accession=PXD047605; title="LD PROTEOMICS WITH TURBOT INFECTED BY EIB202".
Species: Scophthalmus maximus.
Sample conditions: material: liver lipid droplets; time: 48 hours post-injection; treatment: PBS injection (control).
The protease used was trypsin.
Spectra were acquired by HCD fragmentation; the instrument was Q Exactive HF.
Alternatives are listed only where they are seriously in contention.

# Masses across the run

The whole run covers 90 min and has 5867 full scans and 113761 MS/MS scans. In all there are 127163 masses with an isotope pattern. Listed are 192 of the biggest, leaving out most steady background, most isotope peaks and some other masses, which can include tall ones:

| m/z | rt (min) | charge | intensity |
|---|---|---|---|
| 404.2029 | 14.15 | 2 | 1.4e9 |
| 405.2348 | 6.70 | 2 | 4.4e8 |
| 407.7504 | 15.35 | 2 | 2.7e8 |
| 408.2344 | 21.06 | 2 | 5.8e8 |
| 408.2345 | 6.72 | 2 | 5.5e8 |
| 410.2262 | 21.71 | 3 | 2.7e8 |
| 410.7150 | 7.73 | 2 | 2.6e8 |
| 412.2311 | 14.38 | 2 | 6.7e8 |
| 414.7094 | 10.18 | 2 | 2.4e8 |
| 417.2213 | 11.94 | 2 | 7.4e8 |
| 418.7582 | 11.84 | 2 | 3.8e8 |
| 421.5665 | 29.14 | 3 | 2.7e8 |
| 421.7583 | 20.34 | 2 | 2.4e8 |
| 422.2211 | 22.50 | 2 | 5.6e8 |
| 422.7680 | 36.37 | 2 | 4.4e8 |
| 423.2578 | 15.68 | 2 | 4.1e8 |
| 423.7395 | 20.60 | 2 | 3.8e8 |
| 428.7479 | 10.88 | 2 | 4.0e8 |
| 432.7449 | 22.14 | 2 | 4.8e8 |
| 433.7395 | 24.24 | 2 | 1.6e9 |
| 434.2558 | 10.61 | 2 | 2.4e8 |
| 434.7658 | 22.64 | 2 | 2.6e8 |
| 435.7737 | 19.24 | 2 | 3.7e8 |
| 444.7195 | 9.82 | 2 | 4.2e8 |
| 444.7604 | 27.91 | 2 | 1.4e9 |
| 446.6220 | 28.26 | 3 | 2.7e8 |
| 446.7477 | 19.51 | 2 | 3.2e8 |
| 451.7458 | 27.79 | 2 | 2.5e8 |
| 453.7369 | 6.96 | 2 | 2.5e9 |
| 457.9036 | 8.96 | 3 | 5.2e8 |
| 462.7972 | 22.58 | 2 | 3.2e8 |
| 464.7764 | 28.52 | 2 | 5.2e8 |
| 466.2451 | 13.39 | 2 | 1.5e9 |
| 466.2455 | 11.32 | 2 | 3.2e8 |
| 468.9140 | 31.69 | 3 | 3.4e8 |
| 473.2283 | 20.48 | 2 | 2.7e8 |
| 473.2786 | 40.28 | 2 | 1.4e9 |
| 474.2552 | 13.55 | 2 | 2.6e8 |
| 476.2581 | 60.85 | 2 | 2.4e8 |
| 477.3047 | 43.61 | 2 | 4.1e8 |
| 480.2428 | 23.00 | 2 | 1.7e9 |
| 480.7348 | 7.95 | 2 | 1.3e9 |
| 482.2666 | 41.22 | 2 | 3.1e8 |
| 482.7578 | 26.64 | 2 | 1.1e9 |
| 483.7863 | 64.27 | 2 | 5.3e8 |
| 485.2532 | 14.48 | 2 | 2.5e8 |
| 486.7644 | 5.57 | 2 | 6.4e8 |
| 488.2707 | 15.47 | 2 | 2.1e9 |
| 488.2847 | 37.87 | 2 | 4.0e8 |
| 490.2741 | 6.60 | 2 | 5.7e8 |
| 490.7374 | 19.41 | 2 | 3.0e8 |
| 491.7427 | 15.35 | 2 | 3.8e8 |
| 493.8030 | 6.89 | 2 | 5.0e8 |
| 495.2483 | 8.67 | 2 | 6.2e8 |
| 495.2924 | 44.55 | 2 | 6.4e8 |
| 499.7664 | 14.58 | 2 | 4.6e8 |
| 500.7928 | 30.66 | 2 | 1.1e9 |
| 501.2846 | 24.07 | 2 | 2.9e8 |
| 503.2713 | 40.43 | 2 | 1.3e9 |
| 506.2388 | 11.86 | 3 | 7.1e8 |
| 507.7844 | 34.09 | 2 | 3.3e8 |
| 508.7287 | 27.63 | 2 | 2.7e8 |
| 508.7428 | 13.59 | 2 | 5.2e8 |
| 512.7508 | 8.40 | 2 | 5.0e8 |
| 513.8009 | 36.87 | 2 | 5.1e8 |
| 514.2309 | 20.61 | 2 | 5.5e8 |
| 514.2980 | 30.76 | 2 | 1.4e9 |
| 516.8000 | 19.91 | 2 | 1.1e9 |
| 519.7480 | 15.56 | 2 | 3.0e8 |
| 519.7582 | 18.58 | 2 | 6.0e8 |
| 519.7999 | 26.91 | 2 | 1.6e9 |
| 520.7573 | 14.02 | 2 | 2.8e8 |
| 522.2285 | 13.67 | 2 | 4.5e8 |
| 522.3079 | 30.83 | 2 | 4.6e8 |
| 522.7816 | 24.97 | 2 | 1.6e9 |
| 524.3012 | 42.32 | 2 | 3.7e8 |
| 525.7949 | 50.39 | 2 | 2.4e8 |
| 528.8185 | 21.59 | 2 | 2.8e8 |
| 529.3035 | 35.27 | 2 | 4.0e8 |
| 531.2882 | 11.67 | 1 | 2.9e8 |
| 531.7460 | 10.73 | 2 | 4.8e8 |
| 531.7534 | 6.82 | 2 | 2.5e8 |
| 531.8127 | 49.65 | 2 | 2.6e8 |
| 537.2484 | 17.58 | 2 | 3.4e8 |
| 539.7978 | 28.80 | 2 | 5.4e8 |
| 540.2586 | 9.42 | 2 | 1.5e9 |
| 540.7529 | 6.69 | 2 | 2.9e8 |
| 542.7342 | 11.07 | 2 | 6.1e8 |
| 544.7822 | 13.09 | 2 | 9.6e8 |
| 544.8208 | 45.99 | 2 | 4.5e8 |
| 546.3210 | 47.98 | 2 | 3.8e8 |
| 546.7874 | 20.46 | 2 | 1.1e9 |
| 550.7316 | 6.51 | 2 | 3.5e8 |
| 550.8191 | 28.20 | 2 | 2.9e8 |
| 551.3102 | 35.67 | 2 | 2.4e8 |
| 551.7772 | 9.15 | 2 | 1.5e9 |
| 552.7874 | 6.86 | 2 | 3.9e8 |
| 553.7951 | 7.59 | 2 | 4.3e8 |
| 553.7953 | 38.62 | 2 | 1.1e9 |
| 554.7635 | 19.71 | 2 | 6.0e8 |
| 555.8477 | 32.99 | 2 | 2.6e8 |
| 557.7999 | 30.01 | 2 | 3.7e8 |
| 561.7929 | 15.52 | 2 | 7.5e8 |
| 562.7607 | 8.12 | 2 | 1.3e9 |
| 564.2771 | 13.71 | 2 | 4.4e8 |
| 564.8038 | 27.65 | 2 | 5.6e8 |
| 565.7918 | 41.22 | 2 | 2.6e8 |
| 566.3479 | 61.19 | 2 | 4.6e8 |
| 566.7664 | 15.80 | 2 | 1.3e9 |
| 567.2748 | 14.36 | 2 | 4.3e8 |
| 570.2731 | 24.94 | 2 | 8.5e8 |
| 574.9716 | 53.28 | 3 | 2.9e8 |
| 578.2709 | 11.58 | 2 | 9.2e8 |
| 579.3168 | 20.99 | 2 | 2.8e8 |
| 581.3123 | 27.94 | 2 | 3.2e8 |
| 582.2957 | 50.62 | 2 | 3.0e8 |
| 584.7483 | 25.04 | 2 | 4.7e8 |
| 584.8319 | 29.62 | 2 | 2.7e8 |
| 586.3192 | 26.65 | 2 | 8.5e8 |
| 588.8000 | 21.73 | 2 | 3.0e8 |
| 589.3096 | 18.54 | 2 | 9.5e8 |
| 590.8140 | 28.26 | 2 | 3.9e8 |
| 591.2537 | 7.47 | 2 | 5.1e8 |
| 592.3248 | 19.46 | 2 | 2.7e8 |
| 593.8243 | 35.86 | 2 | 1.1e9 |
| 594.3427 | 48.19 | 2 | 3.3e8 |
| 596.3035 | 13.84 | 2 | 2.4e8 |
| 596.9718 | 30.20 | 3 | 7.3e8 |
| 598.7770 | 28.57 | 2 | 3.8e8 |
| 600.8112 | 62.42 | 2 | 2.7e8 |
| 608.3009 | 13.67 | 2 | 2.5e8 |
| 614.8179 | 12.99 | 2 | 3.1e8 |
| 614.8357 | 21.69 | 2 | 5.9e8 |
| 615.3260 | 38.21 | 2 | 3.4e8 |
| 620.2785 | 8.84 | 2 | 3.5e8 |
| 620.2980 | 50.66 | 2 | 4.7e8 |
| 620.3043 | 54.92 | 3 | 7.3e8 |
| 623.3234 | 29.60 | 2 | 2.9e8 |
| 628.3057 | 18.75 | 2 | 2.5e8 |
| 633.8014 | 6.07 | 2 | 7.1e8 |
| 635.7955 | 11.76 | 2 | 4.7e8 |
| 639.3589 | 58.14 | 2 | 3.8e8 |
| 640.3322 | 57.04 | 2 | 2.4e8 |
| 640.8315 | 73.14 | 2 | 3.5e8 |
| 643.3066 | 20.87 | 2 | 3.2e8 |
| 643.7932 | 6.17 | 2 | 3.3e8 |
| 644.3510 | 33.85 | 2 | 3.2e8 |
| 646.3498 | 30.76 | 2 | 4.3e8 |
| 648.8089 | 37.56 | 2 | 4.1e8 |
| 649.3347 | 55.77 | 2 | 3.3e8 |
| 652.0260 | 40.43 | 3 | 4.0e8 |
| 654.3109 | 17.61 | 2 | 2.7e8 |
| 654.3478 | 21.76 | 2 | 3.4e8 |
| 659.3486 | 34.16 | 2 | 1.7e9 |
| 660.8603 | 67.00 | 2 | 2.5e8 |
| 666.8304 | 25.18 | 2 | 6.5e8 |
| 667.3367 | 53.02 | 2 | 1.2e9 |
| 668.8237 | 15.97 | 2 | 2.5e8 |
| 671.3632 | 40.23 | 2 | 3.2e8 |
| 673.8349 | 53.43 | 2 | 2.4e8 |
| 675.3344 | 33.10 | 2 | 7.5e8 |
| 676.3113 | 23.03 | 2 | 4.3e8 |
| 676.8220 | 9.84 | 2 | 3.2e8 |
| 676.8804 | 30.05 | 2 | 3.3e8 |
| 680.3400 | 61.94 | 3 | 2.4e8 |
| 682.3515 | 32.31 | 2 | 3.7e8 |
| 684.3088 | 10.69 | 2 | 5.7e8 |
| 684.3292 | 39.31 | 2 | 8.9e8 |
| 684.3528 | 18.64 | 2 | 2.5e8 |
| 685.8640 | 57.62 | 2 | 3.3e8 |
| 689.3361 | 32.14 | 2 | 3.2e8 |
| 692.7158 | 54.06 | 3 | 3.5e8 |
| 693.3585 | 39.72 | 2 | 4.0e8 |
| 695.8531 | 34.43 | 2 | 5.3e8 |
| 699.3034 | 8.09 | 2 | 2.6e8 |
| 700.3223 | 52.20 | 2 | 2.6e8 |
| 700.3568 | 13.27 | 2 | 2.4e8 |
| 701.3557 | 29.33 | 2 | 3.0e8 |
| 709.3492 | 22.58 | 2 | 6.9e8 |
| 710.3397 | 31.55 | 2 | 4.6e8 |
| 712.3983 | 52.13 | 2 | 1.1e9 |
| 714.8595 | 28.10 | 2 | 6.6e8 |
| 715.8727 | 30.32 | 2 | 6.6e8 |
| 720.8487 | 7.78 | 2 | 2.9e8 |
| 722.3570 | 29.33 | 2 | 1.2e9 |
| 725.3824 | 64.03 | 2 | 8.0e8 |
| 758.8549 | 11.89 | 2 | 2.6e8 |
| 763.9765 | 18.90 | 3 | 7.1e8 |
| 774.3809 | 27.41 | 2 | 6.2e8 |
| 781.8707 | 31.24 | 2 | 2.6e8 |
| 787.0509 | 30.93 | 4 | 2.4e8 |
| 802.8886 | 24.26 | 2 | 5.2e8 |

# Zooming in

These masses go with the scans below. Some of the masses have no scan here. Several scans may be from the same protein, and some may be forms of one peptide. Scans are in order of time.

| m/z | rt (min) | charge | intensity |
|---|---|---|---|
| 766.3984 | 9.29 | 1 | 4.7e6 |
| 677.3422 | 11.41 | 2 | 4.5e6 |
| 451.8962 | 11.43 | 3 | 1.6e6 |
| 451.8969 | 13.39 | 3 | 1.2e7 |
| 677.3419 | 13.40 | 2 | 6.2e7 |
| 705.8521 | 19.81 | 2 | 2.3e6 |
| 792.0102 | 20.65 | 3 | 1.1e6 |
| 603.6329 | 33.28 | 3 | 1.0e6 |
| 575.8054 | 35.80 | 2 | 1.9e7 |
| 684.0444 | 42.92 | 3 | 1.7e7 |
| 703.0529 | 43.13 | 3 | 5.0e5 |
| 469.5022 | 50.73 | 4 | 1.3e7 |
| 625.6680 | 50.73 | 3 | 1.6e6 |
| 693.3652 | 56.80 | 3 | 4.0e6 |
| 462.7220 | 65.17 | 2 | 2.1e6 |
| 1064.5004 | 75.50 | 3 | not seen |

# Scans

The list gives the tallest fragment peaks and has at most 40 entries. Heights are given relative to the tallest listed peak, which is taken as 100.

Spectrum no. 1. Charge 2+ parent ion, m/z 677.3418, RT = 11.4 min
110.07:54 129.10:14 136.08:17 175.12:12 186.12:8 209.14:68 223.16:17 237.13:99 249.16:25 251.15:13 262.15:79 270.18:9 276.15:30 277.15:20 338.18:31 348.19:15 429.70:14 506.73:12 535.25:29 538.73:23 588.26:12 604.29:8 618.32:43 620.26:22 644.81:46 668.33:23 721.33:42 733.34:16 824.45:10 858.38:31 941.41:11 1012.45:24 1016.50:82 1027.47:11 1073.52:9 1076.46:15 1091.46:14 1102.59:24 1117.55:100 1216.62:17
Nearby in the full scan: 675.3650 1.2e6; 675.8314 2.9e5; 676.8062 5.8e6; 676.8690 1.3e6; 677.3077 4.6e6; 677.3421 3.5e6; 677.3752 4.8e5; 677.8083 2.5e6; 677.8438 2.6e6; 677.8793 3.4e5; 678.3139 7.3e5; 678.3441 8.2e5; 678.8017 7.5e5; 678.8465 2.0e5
Match: HVTPSVDGLGSER
Confidence: 0.99
Marked peaks: y1 = 175.12; y6 = 618.32; y7 = 733.34; y10 = 1016.50; y11 = 1117.55; y12 = 1216.62; b2 = 237.13; b3 = 338.18; a2 = 209.14; p-H2O++ = 668.33; immonium H = 110.07

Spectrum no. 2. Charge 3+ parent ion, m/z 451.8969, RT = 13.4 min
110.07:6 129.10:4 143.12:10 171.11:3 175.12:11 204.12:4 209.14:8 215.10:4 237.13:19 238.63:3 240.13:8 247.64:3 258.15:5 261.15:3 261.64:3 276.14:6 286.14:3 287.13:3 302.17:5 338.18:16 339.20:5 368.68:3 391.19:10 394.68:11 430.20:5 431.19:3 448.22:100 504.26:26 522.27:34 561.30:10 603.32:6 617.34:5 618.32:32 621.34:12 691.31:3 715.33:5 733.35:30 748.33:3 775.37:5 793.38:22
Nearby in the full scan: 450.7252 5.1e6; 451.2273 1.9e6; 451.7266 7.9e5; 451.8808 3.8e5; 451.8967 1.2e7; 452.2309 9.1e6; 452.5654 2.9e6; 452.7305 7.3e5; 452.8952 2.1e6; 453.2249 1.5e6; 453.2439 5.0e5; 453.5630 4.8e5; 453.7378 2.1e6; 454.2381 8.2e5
The same neutral mass as scan 1, at another charge, but 2 min later. Recurring here: that scan's b2, b3, y1, y6 and y7.
Match: HVTPSVDGLGSER
Confidence: 0.99
Marked peaks: y1 = 175.12; y3 = 391.19; y4 = 448.22; y5 = 561.30; y6 = 618.32; y7 = 733.35; b2 = 237.13; b3 = 338.18; b5 = 522.27; b5++ = 261.64; b6 = 621.34; b7++ = 368.68; b8 = 793.38; y2-NH3 = 287.13; y4-H2O = 430.20; y4-NH3 = 431.19; y7-H2O = 715.33; b5-H2O = 504.26; b6-H2O = 603.32; b6-H2O++ = 302.17; b8-H2O = 775.37; a2 = 209.14; internal GL-CO = 143.12; internal GL = 171.11; internal VD = 215.10; internal LGS-H2O = 240.13; internal LGS = 258.15; internal TPS = 286.14; immonium H = 110.07

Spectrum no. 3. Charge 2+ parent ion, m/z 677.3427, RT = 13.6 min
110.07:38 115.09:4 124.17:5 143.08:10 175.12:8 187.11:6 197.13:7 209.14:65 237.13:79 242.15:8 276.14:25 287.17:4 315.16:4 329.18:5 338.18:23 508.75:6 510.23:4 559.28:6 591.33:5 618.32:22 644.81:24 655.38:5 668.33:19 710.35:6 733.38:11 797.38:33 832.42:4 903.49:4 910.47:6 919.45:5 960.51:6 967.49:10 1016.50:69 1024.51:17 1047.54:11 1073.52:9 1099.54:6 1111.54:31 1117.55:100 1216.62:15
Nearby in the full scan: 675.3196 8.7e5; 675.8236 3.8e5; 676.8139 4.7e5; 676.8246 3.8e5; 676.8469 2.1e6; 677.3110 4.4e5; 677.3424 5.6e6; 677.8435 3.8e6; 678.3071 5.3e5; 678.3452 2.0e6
The same precursor as scan 1, but 2 min later. The peaks in common include that scan's b2, b3, y1, y6, y10, y11 and y12.
Match: HVTPSVDGLGSER
Confidence: 0.99
Marked peaks: y1 = 175.12; y6 = 618.32; y8 = 832.42; y9 = 919.45; y10 = 1016.50; y10++ = 508.75; y11 = 1117.55; y11++ = 559.28; y12 = 1216.62; b2 = 237.13; b3 = 338.18; y11-H2O = 1099.54; a2 = 209.14; p-H2O++ = 668.33; internal SV = 187.11; immonium H = 110.07
Looks chimeric with: AAVSGGISTVM(ox)STR [z=2] - b2 = 143.08; b3 = 242.15; b4 = 329.18; y4 = 510.23; y6 = 710.35; y7 = 797.38; y8 = 910.47; y9 = 967.49; y10 = 1024.51; y11 = 1111.54

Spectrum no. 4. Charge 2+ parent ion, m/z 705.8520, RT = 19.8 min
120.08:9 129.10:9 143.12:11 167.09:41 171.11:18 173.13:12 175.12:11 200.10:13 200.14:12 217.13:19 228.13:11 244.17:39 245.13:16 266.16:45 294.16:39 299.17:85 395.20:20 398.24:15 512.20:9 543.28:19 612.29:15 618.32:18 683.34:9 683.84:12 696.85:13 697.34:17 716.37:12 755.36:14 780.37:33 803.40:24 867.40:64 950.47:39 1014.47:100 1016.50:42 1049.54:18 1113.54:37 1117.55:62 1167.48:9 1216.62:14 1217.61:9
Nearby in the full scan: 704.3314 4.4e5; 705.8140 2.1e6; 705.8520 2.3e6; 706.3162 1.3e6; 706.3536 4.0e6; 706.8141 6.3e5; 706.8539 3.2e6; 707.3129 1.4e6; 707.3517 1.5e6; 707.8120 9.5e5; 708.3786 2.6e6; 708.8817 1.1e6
Match: H(cam)VTPSVDGLGSER
Confidence: 0.30
Alternatives: (cam)-HVTPSVDGLGSER 0.05
Same sequence; the site is what is uncertain.
Marked peaks for the leading candidate: y1 = 175.12; y6 = 618.32; y10 = 1016.50; y11 = 1117.55; y12 = 1216.62; b2 = 294.16; b3 = 395.20; a1 = 167.09; a2 = 266.16; p-H2O++ = 696.85; p-NH3++ = 697.34; internal GLG = 228.13

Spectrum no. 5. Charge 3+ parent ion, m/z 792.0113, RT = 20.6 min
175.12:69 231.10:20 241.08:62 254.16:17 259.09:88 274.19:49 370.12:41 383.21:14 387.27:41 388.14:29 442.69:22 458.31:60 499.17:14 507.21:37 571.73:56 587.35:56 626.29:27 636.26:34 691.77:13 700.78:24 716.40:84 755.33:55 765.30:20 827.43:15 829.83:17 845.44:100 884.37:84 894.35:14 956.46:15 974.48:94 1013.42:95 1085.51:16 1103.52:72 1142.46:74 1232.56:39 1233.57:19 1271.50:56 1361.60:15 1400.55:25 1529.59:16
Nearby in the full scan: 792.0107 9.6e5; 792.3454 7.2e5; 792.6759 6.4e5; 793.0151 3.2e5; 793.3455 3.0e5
Match: RPEGGEEEEEEEEEEEALVR
Confidence: 0.99
Marked peaks: y1 = 175.12; y2 = 274.19; y3 = 387.27; y4 = 458.31; y5 = 587.35; y6 = 716.40; y7 = 845.44; y8 = 974.48; y9 = 1103.52; y10 = 1232.56; y11 = 1361.60; b2 = 254.16; b3 = 383.21; b6 = 626.29; b7 = 755.33; b8 = 884.37; b8++ = 442.69; b9 = 1013.42; b9++ = 507.21; b10 = 1142.46; b10++ = 571.73; b11 = 1271.50; b11++ = 636.26; b12 = 1400.55; b12++ = 700.78; b13 = 1529.59; b13++ = 765.30; b14++ = 829.83; b15++ = 894.35; y7-H2O = 827.43; y8-H2O = 956.46; y9-H2O = 1085.51; b12-H2O++ = 691.77; internal EE-CO = 231.10; internal EE-H2O = 241.08; internal EE = 259.09; internal EEE-H2O = 370.12; internal EEE = 388.14

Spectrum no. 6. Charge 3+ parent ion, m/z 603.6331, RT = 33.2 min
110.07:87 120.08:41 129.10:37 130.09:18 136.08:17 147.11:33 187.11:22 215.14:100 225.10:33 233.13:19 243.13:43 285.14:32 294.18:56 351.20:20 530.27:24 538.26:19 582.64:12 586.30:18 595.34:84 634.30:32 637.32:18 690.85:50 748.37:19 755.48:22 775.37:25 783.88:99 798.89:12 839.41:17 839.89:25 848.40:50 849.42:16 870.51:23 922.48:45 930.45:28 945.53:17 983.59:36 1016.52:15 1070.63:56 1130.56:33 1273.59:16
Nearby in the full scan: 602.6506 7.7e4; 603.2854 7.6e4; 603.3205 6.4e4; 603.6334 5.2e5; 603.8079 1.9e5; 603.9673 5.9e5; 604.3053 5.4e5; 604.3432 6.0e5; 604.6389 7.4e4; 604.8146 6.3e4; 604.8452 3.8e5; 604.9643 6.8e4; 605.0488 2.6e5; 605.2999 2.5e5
Match: LEAELGNM(ox)QGLVEDFK
Confidence: 0.75
Marked peaks: y1 = 147.11; y2 = 294.18; y4 = 538.26; y5 = 637.32; y13++ = 748.37; y14++ = 783.88; y15++ = 848.40; b2 = 243.13; y1-H2O = 129.10; y1-NH3 = 130.09; y14-NH3++ = 775.37; y15-H2O++ = 839.41; y15-NH3++ = 839.89; a2 = 215.14; immonium F = 120.08

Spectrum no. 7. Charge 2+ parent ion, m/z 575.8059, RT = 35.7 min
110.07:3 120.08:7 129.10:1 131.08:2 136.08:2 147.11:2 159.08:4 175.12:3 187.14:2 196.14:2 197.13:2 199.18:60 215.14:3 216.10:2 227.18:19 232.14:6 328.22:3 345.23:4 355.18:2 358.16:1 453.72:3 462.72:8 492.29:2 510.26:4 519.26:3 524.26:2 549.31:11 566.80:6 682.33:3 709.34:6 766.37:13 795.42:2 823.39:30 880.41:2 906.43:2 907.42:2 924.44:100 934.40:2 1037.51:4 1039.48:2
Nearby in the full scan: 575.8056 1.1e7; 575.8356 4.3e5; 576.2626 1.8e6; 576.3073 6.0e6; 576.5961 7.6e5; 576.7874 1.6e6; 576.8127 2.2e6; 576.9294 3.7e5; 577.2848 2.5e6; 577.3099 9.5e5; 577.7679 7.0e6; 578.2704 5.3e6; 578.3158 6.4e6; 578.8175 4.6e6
Match: LITGGC(cam)GFLGR
Confidence: 0.99
Marked peaks: y1 = 175.12; y2 = 232.14; y3 = 345.23; y4 = 492.29; y5 = 549.31; y6 = 709.34; y6++ = 355.18; y7 = 766.37; y8 = 823.39; y9 = 924.44; y9++ = 462.72; y10 = 1037.51; y10++ = 519.26; b2 = 227.18; b3 = 328.22; y9-H2O = 906.43; y9-H2O++ = 453.72; y10-H2O++ = 510.26; a2 = 199.18; p-H2O++ = 566.80; internal TG-CO = 131.08; internal TG = 159.08; internal IT-CO = 187.14; internal IT-H2O = 197.13; internal IT = 215.14; internal TGG = 216.10; immonium F = 120.08

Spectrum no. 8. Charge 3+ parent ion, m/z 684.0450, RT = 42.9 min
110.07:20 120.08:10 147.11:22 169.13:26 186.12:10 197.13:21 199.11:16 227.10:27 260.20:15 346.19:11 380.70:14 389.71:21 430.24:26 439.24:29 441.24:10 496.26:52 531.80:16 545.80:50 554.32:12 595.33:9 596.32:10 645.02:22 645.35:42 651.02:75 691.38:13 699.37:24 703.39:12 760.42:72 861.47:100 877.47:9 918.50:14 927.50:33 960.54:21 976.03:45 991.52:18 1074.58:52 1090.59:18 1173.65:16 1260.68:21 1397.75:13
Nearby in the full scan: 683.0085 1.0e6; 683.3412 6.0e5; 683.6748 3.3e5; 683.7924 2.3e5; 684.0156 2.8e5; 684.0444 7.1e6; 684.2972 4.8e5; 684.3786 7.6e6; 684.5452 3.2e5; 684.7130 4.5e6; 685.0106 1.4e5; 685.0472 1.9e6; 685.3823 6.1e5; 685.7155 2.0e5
Match: VPETLIHSVNVTGTENVIK
Confidence: 0.99
Marked peaks: y1 = 147.11; y2 = 260.20; y6 = 703.39; y7 = 760.42; y8 = 861.47; y9 = 960.54; y10 = 1074.58; y11 = 1173.65; y12 = 1260.68; y13 = 1397.75; y13++ = 699.37; y17++ = 927.50; y18++ = 976.03; y18+++ = 651.02; b2 = 197.13; b8 = 877.47; b8++ = 439.24; b10 = 1090.59; b10++ = 545.80; b11++ = 595.33; y17-H2O++ = 918.50; b8-H2O++ = 430.24; a2 = 169.13; internal PE-CO = 199.11; internal PE = 227.10; internal PETL = 441.24; internal PETLI = 554.32; internal PETLIH = 691.38; immonium H = 110.07

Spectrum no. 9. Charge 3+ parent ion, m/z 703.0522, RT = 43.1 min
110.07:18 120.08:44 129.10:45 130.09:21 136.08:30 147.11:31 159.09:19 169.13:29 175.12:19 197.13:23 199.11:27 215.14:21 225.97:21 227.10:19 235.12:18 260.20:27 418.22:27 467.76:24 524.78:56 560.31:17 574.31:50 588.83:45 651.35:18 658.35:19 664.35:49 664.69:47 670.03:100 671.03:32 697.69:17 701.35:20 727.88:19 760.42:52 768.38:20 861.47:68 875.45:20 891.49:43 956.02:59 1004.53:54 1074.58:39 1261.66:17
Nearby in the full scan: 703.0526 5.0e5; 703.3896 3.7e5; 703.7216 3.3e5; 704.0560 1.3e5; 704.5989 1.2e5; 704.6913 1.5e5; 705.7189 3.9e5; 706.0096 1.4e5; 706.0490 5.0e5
Compared with scan 8, this peptide measures about 57.02 Da heavier. The peaks in common include scan 8's b2, y1, y2, y7, y8 and y10. Shifted by that mass, divided by the ion's charge: that scan's b8++ to 467.76, b10++ to 574.31, y13++ to 727.88, y17++ to 956.02, y18++ to 1004.53.
Match: VPETLIH(cam)SVNVTGTENVIK
Confidence: 0.70
Marked peaks: y1 = 147.11; y2 = 260.20; y7 = 760.42; y8 = 861.47; y10 = 1074.58; y13++ = 727.88; y16++ = 891.49; y17++ = 956.02; y18++ = 1004.53; y18+++ = 670.03; b2 = 197.13; b8++ = 467.76; b10++ = 574.31; y1-H2O = 129.10; y1-NH3 = 130.09; a2 = 169.13; internal PE-CO = 199.11; internal TL = 215.14; internal PE = 227.10; immonium H = 110.07

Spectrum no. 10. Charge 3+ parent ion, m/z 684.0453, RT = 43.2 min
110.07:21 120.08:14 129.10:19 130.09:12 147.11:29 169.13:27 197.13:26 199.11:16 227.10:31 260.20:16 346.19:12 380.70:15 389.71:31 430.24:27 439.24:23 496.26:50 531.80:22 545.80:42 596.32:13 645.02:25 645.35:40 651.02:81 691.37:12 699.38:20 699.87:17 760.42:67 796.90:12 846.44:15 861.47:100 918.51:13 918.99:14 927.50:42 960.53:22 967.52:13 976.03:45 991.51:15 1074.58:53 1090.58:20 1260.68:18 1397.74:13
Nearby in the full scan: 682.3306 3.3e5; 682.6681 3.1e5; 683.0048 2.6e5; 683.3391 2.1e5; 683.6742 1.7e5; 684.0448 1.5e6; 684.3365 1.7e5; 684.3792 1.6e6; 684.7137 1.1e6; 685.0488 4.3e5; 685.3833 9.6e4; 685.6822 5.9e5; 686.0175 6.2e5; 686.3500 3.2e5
Same precursor as scan 8 and at about the same time. Shared peaks include that scan's y9, y10, y12, y13, y13++, y17++, y18++ and y18+++.
Match: VPETLIHSVNVTGTENVIK
Confidence: 0.99
Marked peaks: y1 = 147.11; y2 = 260.20; y7 = 760.42; y8 = 861.47; y9 = 960.53; y10 = 1074.58; y12 = 1260.68; y13 = 1397.74; y13++ = 699.38; y17++ = 927.50; y18++ = 976.03; y18+++ = 651.02; b2 = 197.13; b8++ = 439.24; b10 = 1090.58; b10++ = 545.80; b16++ = 846.44; y1-H2O = 129.10; y1-NH3 = 130.09; y17-H2O++ = 918.51; y17-NH3++ = 918.99; y18-NH3++ = 967.52; b8-H2O++ = 430.24; a2 = 169.13; internal PE-CO = 199.11; internal PE = 227.10; internal PETLIH = 691.37; immonium H = 110.07

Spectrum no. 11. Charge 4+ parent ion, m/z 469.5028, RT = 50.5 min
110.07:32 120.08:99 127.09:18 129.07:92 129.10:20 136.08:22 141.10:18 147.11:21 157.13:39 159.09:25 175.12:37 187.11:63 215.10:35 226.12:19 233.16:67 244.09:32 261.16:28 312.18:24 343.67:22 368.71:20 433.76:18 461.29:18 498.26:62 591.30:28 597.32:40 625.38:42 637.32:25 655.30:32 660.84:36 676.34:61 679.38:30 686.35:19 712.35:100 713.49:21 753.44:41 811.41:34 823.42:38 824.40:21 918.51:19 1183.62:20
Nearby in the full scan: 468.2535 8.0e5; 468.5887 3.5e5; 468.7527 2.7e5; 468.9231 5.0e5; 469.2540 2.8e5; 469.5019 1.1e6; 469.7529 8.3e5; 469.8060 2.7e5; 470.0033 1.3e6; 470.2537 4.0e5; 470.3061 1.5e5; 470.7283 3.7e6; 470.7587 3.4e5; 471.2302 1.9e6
Match: GADVVIHTASLVDVWHR
Confidence: 0.99
Marked peaks: y1 = 175.12; y2 = 312.18; y3 = 498.26; y4 = 597.32; y5 = 712.35; y10 = 1183.62; y11++ = 660.84; b2 = 129.07; b3 = 244.09; immonium H = 110.07; immonium W = 159.09

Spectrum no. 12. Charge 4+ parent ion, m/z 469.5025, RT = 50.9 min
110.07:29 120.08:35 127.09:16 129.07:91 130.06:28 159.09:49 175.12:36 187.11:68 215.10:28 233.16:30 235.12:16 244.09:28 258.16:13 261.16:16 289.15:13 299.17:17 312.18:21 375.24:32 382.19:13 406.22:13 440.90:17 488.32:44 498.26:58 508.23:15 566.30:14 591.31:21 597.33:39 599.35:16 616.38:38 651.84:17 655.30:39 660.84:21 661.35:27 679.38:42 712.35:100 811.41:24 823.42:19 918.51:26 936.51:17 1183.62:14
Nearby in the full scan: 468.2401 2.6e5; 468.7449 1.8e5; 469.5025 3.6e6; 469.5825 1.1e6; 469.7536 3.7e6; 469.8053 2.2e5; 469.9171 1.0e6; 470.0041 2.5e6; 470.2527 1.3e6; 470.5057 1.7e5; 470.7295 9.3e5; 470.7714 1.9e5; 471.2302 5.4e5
Same precursor as scan 11 and at about the same time. Recurring here: that scan's b3, y1, y2, y3, y4, y5, y10 and y11++.
Match: GADVVIHTASLVDVWHR
Confidence: 0.99
Marked peaks: y1 = 175.12; y2 = 312.18; y3 = 498.26; y4 = 597.33; y4++ = 299.17; y5 = 712.35; y6 = 811.41; y6++ = 406.22; y10 = 1183.62; y11++ = 660.84; y11+++ = 440.90; b2 = 129.07; b3 = 244.09; y11-H2O++ = 651.84; internal DV-CO = 187.11; internal DV = 215.10; immonium H = 110.07; immonium W = 159.09; y11++ 13C = 661.35

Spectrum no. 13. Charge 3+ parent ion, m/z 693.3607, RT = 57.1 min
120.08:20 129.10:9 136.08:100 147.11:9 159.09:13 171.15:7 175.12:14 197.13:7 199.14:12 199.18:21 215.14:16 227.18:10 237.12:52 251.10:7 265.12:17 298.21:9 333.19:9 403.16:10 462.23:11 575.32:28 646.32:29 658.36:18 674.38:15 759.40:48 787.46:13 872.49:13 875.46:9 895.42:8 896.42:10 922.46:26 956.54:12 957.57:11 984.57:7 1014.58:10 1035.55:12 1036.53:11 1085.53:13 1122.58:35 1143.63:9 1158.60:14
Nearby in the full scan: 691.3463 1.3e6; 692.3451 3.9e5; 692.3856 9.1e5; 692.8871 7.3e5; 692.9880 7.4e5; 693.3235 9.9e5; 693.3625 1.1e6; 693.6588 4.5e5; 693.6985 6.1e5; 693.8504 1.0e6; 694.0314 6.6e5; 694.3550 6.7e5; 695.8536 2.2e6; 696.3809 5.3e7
Match: VVVIQGDITDYNSVLEASR
Confidence: 0.90
Marked peaks: y1 = 175.12; y3 = 333.19; y4 = 462.23; y5 = 575.32; y6 = 674.38; y8 = 875.46; b2 = 199.14; b3 = 298.21; a2 = 171.15; immonium Y = 136.08
Looks chimeric with: TYSYLTPDLWK [z=2] - y1 = 147.11; b2 = 265.12; y5 = 658.36; y6 = 759.40; y7 = 872.49; y8 = 1035.55; y9 = 1122.58

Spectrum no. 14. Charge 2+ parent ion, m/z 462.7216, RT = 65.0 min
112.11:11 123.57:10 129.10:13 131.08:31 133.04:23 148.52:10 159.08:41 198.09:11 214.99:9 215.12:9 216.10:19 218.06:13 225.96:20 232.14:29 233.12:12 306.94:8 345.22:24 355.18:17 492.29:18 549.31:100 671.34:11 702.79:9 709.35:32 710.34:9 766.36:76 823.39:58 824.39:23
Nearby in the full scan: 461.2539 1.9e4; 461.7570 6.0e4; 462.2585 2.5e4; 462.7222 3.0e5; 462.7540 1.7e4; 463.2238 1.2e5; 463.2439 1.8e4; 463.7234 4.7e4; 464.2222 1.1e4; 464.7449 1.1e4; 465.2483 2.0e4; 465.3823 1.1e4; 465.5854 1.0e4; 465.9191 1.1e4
Against scan 7, the neutral mass is about 226.17 Da lighter. Shared peaks include that scan's y2, y3, y4, y5, y6, y6++, y7 and y8.
Match: TGGC(cam)GFLGR
Confidence: 0.99
Marked peaks: y2 = 232.14; y3 = 345.22; y4 = 492.29; y5 = 549.31; y6 = 709.35; y6++ = 355.18; y7 = 766.36; y8 = 823.39; b2 = 159.08; b3 = 216.10; b3-H2O = 198.09; a2 = 131.08; internal GC(cam) = 218.06; immonium C(cam) = 133.04

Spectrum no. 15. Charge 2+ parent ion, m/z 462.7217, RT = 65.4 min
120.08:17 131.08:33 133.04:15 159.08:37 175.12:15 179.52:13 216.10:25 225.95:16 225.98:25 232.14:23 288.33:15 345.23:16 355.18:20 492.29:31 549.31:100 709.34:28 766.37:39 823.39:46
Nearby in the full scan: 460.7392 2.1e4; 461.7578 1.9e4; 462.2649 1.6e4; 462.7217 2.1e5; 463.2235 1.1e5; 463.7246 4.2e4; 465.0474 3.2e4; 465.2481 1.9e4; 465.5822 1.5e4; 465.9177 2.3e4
Same precursor as scan 14 and at about the same time. Shared peaks include that scan's y2, y3, y4, y5, y6, y6++, y7 and y8.
Match: TGGC(cam)GFLGR
Confidence: 0.99
Marked peaks: y1 = 175.12; y2 = 232.14; y3 = 345.23; y4 = 492.29; y5 = 549.31; y6 = 709.34; y6++ = 355.18; y7 = 766.37; y8 = 823.39; b2 = 159.08; b3 = 216.10; a2 = 131.08; immonium F = 120.08; immonium C(cam) = 133.04

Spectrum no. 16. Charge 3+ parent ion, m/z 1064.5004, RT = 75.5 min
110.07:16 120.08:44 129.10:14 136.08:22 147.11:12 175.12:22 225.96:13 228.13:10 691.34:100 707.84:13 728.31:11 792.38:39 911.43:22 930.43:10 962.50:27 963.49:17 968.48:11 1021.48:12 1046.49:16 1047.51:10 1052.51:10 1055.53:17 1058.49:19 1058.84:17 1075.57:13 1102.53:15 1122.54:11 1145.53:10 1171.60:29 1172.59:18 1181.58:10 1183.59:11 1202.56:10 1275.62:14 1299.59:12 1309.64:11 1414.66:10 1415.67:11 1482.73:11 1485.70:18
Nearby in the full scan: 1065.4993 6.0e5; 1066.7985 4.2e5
Match: no reliable match

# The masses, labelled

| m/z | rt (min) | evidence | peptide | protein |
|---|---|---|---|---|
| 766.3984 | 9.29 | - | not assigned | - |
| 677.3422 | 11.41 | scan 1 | HVTPSVDGLGSER | 3-beta hydroxysteroid dehydrogenase/isomerase domain-containing protein (A0A6A4SIE5) |
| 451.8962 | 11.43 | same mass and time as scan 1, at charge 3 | HVTPSVDGLGSER | 3-beta hydroxysteroid dehydrogenase/isomerase domain-containing protein (A0A6A4SIE5) |
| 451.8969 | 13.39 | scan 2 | HVTPSVDGLGSER | 3-beta hydroxysteroid dehydrogenase/isomerase domain-containing protein (A0A6A4SIE5) |
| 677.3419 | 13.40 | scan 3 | HVTPSVDGLGSER | 3-beta hydroxysteroid dehydrogenase/isomerase domain-containing protein (A0A6A4SIE5) |
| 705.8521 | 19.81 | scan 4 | H(cam)VTPSVDGLGSER (only a guess) | 3-beta hydroxysteroid dehydrogenase/isomerase domain-containing protein (A0A6A4SIE5), if the peptide is right |
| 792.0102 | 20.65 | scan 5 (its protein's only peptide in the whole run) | RPEGGEEEEEEEEEEEALVR | Molybdenum cofactor sulfurase middle domain-containing protein (A0A6A4TPF3) (rests on one peptide) |
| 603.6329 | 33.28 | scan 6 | LEAELGNM(ox)QGLVEDFK (uncertain) | - |
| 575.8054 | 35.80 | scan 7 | LITGGC(cam)GFLGR | 3-beta hydroxysteroid dehydrogenase/isomerase domain-containing protein (A0A6A4SIE5) |
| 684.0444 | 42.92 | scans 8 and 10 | VPETLIHSVNVTGTENVIK | 3-beta hydroxysteroid dehydrogenase/isomerase domain-containing protein (A0A6A4SIE5) |
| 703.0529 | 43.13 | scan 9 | VPETLIH(cam)SVNVTGTENVIK (uncertain) | 3-beta hydroxysteroid dehydrogenase/isomerase domain-containing protein (A0A6A4SIE5), if the peptide is right |
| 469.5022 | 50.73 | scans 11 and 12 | GADVVIHTASLVDVWHR | 3-beta hydroxysteroid dehydrogenase/isomerase domain-containing protein (A0A6A4SIE5) |
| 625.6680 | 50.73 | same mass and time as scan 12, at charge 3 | GADVVIHTASLVDVWHR | 3-beta hydroxysteroid dehydrogenase/isomerase domain-containing protein (A0A6A4SIE5) |
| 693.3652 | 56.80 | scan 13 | VVVIQGDITDYNSVLEASR | 3-beta hydroxysteroid dehydrogenase/isomerase domain-containing protein (A0A6A4SIE5) |
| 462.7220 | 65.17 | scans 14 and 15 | TGGC(cam)GFLGR | 3-beta hydroxysteroid dehydrogenase/isomerase domain-containing protein (A0A6A4SIE5) |
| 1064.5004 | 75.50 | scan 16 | not assigned | - |

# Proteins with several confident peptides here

- Scans 1, 2, 3, 7, 8, 10, 11, 12, 13, 14 and 15: 6 peptides of 3-beta hydroxysteroid dehydrogenase/isomerase domain-containing protein (F2P81_015307, A0A6A4SIE5). These scans cover residues 39-49, 71-83 and 86-140 of its 394 residues. Scans 4 and 9 may belong here too.